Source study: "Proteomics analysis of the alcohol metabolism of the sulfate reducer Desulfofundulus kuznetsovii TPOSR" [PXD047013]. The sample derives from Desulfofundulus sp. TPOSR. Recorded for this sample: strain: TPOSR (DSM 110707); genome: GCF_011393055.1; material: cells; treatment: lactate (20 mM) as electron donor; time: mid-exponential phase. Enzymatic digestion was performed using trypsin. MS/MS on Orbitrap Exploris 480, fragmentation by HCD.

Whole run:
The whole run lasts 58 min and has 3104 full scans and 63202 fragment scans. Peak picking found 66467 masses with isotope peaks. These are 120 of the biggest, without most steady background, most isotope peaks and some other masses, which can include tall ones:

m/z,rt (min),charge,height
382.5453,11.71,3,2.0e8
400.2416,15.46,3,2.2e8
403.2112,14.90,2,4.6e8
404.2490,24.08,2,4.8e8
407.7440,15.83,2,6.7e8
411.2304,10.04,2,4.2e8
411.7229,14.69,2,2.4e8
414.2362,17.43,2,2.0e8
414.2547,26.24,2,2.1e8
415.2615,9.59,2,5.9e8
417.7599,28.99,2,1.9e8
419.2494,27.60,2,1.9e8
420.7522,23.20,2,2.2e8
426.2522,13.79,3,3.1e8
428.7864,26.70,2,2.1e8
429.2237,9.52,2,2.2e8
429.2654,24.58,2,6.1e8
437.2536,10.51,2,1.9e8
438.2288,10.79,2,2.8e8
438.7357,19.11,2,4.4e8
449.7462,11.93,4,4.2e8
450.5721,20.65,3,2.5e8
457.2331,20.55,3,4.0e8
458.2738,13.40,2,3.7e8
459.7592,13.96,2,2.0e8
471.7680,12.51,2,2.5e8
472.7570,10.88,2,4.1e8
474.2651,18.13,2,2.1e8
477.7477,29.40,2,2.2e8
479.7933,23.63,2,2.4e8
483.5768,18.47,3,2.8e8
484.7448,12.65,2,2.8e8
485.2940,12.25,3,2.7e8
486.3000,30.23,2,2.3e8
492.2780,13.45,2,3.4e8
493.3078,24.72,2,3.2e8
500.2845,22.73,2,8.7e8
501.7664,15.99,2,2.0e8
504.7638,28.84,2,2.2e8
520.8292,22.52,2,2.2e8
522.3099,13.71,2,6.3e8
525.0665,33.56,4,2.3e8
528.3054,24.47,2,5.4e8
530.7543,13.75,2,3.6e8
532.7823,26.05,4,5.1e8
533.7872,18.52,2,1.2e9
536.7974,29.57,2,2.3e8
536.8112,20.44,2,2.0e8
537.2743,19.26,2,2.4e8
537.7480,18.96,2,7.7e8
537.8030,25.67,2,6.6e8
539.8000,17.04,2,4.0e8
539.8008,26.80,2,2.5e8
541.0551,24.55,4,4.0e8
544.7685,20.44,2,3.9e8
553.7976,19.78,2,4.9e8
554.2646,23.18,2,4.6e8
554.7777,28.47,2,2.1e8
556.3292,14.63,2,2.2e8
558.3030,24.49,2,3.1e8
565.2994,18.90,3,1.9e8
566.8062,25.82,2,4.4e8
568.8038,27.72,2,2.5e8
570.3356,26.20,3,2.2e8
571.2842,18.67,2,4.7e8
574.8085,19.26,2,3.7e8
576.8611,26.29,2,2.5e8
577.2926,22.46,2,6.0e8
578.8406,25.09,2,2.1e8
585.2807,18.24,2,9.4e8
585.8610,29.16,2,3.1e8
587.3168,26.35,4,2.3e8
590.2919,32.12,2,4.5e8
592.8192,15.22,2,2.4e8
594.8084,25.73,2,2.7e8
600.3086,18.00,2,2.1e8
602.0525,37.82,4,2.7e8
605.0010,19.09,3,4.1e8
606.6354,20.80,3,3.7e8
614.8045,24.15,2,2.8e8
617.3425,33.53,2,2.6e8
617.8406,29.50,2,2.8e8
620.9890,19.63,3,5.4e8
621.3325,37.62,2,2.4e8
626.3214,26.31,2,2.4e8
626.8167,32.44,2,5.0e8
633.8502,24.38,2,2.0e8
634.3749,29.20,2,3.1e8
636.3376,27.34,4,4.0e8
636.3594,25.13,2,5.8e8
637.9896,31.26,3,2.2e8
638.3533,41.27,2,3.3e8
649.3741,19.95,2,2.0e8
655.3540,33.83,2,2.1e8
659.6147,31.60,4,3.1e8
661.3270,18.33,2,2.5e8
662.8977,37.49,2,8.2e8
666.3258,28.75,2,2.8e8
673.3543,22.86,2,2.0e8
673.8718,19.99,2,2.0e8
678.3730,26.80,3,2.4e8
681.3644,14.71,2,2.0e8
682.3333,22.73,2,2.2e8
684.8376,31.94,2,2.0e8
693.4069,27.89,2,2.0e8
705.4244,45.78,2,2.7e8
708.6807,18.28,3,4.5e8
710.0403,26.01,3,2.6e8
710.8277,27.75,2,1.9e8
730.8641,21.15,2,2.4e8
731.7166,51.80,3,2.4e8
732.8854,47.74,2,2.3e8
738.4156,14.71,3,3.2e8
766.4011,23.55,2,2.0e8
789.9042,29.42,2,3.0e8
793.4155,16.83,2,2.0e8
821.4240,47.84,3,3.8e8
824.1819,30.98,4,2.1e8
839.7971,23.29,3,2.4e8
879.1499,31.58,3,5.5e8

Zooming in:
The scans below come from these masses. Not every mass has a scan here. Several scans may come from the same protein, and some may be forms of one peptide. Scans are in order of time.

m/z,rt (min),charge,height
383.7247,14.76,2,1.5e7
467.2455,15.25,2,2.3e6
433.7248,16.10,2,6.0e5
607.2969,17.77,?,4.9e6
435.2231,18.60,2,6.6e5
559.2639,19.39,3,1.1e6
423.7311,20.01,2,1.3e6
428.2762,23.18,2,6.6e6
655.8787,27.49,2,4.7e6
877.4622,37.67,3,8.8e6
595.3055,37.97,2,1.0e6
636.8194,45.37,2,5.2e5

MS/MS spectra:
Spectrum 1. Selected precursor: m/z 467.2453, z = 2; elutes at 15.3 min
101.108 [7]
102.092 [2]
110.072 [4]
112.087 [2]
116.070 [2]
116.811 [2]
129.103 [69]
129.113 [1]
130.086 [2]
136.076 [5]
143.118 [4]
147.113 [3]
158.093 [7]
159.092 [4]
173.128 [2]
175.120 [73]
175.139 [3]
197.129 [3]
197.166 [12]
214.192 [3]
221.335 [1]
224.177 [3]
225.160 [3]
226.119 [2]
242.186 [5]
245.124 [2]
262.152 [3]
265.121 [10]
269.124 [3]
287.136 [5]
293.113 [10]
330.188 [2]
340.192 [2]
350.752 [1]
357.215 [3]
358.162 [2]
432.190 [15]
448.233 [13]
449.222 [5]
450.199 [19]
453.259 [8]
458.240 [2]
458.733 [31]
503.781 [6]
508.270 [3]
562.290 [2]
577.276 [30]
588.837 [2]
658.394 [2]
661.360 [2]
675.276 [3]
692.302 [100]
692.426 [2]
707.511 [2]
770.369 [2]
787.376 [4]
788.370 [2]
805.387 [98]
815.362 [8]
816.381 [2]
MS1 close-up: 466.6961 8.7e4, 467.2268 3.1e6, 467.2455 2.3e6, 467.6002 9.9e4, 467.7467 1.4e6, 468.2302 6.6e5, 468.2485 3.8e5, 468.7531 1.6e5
Assignment: no confident match

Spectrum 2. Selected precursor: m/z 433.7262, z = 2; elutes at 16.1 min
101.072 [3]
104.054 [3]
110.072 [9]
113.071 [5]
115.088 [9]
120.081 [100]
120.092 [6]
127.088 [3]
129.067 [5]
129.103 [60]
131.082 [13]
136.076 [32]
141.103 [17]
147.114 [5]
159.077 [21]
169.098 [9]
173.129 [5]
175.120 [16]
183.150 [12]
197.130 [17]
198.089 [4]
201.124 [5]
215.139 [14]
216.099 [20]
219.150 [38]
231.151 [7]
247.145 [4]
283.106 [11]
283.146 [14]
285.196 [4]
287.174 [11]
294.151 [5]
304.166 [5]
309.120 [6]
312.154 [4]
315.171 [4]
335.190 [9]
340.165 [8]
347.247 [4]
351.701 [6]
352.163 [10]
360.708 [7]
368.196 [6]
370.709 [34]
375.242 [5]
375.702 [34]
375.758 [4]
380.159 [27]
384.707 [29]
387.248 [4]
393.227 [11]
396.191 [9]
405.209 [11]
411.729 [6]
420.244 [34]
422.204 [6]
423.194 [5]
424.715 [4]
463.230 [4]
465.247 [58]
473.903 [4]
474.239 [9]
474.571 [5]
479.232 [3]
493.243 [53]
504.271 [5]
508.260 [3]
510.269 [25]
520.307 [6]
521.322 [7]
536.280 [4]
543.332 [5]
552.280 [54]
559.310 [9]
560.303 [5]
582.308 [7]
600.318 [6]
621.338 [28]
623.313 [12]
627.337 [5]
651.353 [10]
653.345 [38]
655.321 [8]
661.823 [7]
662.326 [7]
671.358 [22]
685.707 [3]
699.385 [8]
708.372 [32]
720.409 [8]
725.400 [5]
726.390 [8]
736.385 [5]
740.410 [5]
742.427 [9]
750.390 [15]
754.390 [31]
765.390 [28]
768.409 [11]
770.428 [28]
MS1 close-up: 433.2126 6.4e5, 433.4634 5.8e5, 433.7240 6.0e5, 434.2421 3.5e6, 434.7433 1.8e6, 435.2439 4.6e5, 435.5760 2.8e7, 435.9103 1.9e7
Assignment: TGGVFTER 0.99
Annotation:
ion	m/z
y(1)	175.120
y(2)	304.166
y(3)	405.209
y(4)	552.280
y(5)	651.353
y(6)	708.372
y(7)	765.390
b(2)	159.077
b(3)	216.099
b(4)	315.171
b(3)-H2O	198.089
a(2)	131.082
a(4)	287.174
parent-H2O^2	424.715
imm(F)	120.081

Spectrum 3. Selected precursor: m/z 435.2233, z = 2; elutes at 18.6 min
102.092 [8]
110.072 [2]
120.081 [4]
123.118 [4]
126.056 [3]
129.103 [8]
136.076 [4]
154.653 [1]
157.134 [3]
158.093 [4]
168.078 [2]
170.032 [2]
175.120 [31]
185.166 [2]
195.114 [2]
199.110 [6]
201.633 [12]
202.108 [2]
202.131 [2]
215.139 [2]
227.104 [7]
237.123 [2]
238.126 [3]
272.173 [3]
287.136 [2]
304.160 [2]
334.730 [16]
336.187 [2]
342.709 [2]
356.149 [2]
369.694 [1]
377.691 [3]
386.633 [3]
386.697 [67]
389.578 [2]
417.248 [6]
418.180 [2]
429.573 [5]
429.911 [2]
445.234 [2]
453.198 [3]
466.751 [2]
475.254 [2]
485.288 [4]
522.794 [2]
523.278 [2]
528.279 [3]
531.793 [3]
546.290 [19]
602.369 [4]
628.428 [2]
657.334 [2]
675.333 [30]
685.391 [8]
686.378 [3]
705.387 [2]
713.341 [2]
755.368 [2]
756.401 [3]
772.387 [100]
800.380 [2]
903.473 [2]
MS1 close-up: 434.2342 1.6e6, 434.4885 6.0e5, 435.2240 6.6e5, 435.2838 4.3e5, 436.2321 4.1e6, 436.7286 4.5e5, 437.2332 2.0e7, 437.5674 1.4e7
Assignment: PPEELER 0.99
Annotation:
ion	m/z
y(1)	175.120
y(2)	304.160
y(3)	417.248
y(4)	546.290
y(5)	675.333
y(6)	772.387
y(6)^2	386.697
b(2)	195.114
b(4)	453.198
y(1)-NH3	158.093
y(2)-NH3	287.136
y(4)-H2O	528.279
y(6)-H2O^2	377.691
int. PE-CO	199.110
int. PE	227.104
int. PEE	356.149

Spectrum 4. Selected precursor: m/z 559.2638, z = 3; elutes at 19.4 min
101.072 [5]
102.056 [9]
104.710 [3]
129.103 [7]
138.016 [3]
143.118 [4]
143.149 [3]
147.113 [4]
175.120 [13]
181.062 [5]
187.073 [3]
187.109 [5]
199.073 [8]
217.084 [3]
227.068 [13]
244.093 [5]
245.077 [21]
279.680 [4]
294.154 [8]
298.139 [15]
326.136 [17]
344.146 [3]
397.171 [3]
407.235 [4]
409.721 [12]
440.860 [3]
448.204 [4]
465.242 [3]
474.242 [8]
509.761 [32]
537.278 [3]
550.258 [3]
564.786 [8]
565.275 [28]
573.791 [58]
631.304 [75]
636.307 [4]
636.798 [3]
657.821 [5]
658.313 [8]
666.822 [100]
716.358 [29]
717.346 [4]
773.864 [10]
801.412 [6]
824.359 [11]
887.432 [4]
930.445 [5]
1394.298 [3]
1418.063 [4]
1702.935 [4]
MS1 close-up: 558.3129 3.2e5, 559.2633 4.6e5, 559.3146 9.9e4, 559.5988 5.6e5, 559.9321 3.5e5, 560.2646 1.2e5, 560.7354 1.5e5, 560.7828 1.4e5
Assignment: EDVADQAEMENIRR 0.99
Annotation:
ion	m/z
y(1)	175.120
y(4)^2	279.680
y(6)^2	409.721
y(7)^2	474.242
y(8)^2	509.761
y(9)^2	573.791
y(10)^2	631.304
y(11)^2	666.822
y(12)^2	716.358
y(13)^2	773.864
b(2)	245.077
b(3)	344.146
y(6)-NH3	801.412
y(7)-NH3	930.445
y(9)-H2O^2	564.786
y(9)-NH3^2	565.275
y(11)-H2O^2	657.821
y(11)-NH3^2	658.313
b(2)-H2O	227.068
b(3)-H2O	326.136
b(4)-H2O	397.171
a(1)	102.056
a(2)	217.084
int. AD	187.073
int. DQ	244.093
imm(Q)	101.072

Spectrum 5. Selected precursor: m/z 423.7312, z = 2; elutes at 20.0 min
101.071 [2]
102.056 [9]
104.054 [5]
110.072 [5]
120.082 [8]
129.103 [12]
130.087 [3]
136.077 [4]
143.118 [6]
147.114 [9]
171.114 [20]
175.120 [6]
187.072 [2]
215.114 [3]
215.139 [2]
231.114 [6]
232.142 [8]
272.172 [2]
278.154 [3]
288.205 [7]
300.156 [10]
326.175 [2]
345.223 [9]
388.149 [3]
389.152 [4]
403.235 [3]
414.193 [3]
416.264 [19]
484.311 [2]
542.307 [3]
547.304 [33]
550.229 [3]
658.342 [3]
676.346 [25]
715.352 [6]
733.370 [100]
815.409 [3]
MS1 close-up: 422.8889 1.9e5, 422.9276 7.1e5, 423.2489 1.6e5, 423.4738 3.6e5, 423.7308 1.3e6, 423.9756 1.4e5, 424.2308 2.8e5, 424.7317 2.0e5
Assignment: IGEMALGR 0.99
Annotation:
ion	m/z
y(1)	175.120
y(2)	232.142
y(3)	345.223
y(4)	416.264
y(5)	547.304
y(6)	676.346
y(7)	733.370
b(2)	171.114
b(3)	300.156
y(2)-NH3	215.114
y(6)-H2O	658.342
y(7)-H2O	715.352
a(2)	143.118
int. GE	187.072
int. GEMA	389.152
imm(E)	102.056
imm(M)	104.054

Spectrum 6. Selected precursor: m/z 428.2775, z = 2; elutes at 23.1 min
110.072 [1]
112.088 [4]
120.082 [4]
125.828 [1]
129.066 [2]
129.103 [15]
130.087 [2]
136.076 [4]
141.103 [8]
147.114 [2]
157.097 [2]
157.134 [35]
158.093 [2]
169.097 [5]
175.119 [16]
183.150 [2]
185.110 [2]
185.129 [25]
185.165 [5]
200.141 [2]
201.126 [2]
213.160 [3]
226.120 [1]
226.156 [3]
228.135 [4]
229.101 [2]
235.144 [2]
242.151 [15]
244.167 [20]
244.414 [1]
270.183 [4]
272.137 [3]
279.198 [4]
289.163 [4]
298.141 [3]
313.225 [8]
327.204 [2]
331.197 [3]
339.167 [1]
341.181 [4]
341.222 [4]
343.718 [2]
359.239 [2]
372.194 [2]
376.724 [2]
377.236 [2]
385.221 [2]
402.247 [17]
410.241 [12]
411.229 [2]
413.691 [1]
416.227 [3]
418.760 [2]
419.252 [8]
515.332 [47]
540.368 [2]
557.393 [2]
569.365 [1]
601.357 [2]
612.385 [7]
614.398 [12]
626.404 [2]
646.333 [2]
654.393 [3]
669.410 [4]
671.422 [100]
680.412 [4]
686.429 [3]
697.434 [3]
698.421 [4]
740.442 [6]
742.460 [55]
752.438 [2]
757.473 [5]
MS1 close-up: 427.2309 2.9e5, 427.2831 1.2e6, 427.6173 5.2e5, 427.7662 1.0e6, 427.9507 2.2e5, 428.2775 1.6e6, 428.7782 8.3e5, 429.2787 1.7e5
Assignment: LAGVLLNR 0.99
Annotation:
ion	m/z
y(1)	175.119
y(2)	289.163
y(3)	402.247
y(4)	515.332
y(5)	614.398
y(6)	671.422
y(7)	742.460
b(2)	185.129
b(3)	242.151
b(4)	341.222
y(1)-NH3	158.093
y(2)-NH3	272.137
y(3)-NH3	385.221
y(6)-NH3	654.393
a(2)	157.134
a(4)	313.225
int. AG	129.066
int. GV-CO	129.103
int. GV	157.097
int. VL-CO	185.165
int. LN-CO	200.141
int. VL	213.160
int. LN	228.135
int. GVL	270.183
imm(R-NH3)	112.088

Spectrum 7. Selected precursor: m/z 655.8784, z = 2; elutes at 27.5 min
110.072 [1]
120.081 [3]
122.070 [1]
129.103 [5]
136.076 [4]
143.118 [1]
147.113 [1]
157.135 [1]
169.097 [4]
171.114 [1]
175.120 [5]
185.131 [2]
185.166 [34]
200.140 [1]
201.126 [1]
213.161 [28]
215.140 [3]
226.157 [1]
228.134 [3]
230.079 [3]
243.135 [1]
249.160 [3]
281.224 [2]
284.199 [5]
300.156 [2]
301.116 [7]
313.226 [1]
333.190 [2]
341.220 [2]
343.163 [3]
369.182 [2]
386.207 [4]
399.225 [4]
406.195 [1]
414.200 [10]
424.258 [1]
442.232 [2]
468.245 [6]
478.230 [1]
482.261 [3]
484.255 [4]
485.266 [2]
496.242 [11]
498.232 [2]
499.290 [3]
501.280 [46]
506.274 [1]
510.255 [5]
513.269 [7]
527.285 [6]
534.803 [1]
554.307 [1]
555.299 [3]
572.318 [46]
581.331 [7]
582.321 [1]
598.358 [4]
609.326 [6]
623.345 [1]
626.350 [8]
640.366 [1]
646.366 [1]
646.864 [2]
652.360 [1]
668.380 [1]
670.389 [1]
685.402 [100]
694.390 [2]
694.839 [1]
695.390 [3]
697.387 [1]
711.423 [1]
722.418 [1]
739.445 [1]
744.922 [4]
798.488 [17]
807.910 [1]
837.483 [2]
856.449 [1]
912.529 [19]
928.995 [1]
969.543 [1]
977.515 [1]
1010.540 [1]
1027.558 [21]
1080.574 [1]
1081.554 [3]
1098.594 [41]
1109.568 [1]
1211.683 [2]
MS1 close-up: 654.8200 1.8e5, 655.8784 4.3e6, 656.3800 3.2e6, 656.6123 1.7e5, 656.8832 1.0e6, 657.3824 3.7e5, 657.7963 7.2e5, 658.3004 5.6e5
Assignment: VLADNILAPAGTR 0.99
Annotation:
ion	m/z
y(1)	175.120
y(3)	333.190
y(5)	501.280
y(6)	572.318
y(7)	685.402
y(8)	798.488
y(9)	912.529
y(10)	1027.558
y(11)	1098.594
y(12)	1211.683
b(2)	213.161
b(3)	284.199
b(4)	399.225
b(5)	513.269
b(6)	626.350
b(7)	739.445
y(5)-NH3	484.255
y(6)-H2O	554.307
y(7)-NH3	668.380
y(10)-NH3	1010.540
y(11)-H2O	1080.574
b(5)-NH3	496.242
b(6)-NH3	609.326
b(7)-NH3	722.418
a(2)	185.166
a(6)	598.358
int. LA-CO	157.135
int. AP	169.097
int. LA	185.131
int. NI-CO	200.140
int. NI	228.134
int. DN	230.079
int. LAD	300.156
int. ADN	301.116
int. NIL	341.220
int. DNI	343.163
int. LADN	414.200

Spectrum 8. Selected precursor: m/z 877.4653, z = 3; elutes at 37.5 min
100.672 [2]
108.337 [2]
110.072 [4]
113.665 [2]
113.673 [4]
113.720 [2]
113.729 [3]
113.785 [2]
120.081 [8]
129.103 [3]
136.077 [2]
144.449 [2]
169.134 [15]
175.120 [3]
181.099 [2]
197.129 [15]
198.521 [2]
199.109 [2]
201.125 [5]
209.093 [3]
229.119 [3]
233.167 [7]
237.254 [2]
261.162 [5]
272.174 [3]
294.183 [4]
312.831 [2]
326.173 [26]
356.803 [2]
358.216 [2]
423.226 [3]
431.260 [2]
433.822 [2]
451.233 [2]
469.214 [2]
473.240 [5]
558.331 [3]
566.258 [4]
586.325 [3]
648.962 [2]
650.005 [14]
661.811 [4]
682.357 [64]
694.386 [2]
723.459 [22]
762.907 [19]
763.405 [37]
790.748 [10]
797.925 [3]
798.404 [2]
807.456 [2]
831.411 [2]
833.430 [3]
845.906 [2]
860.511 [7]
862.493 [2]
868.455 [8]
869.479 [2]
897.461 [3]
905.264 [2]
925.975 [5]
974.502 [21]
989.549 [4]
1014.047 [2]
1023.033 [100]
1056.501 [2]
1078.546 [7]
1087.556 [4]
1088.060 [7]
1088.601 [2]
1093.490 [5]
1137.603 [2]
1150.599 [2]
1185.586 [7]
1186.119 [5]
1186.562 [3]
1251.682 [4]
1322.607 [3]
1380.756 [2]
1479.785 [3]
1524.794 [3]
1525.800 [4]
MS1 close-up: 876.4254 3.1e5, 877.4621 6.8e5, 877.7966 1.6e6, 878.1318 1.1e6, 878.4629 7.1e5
Assignment: not identified

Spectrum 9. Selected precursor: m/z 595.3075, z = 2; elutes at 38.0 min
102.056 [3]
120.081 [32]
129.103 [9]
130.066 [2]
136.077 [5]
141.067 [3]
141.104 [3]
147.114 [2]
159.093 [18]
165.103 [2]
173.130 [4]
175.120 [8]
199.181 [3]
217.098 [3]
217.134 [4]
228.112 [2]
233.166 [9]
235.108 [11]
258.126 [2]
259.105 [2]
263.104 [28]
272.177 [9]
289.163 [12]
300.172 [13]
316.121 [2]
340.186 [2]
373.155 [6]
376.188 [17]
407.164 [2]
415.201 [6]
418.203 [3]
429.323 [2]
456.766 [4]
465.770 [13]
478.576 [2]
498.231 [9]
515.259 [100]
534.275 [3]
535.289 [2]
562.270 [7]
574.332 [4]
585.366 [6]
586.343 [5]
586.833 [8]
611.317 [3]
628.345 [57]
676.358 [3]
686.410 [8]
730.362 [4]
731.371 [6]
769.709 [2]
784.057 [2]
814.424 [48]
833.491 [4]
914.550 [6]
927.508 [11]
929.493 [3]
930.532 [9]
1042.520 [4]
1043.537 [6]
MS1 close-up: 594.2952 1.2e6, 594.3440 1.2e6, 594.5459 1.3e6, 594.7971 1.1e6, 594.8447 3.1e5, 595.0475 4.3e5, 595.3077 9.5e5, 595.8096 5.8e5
Assignment: FDLWLPENR 0.99
Annotation:
ion	m/z
y(1)	175.120
y(2)	289.163
y(3)	418.203
y(4)	515.259
y(5)	628.345
y(6)	814.424
y(7)	927.508
b(2)	263.104
b(3)	376.188
b(4)	562.270
y(4)-NH3	498.231
y(5)-NH3	611.317
a(2)	235.108
a(4)	534.275
int. LW-CO	272.177
int. LW	300.172
int. LPE	340.186
int. DLW	415.201
imm(E)	102.056
imm(F)	120.081
imm(W)	159.093

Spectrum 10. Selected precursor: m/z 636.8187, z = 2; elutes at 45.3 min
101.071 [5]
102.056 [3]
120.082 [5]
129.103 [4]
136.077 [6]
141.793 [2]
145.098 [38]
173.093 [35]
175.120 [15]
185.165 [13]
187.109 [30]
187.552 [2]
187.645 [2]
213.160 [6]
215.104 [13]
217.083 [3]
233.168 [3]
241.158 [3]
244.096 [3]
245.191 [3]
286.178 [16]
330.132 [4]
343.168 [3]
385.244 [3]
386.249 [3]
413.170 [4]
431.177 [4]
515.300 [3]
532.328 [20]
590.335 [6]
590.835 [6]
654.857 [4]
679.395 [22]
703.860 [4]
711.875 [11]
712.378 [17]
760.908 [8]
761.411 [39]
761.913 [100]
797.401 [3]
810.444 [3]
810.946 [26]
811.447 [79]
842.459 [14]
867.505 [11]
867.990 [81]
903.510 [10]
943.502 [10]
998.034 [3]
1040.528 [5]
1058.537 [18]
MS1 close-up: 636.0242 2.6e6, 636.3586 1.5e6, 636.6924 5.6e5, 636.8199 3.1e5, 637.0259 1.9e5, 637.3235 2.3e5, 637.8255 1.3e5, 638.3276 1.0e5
Assignment: DVDTYFPLFR 0.99
Annotation:
ion	m/z
y(1)	175.120
y(4)	532.328
y(5)	679.395
y(6)	842.459
y(7)	943.502
y(8)	1058.537
b(2)	215.104
b(3)	330.132
b(4)	431.177
y(4)-NH3	515.300
y(8)-H2O	1040.528
b(4)-H2O	413.170
a(2)	187.109
imm(F)	120.082
imm(Y)	136.077

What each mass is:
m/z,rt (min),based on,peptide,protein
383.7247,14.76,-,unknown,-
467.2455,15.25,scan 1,unknown,-
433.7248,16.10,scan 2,TGGVFTER,"DNA helicase/exodeoxyribonuclease V, subunit B (A0A1M6HA41)"
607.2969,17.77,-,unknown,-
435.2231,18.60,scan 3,PPEELER,"DNA helicase/exodeoxyribonuclease V, subunit B (A0A1M6HA41)"
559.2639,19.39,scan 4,EDVADQAEMENIRR,Chemotaxis protein MotB (A0A1M6K0Y9)
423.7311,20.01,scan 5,IGEMALGR,(S)-3-amino-2-methylpropionate transaminase (A0A1M6LV49)
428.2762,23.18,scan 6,LAGVLLNR,cbiA
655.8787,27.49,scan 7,VLADNILAPAGTR,cbiA
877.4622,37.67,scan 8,unknown,-
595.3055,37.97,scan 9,FDLWLPENR,"DNA helicase/exodeoxyribonuclease V, subunit B (A0A1M6HA41)"
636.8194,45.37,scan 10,DVDTYFPLFR,"DNA helicase/exodeoxyribonuclease V, subunit B (A0A1M6HA41)"

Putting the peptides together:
- Scans 2, 3, 9 and 10: 4 peptides of DNA helicase/exodeoxyribonuclease V, subunit B (SAMN02745219_01957, A0A1M6HA41, Desulfofundulus thermosubterraneus). These scans cover residues 342-351, 612-619, 1049-1055 and 1162-1170 of its 1203 residues.
- Scans 6 and 7: 2 peptides of Cobyrinate a,c-diamide synthase (cbiA, A0A1M6B9Z2, Desulfofundulus thermosubterraneus). These scans cover residues 145-152 and 377-389 of its 465 residues.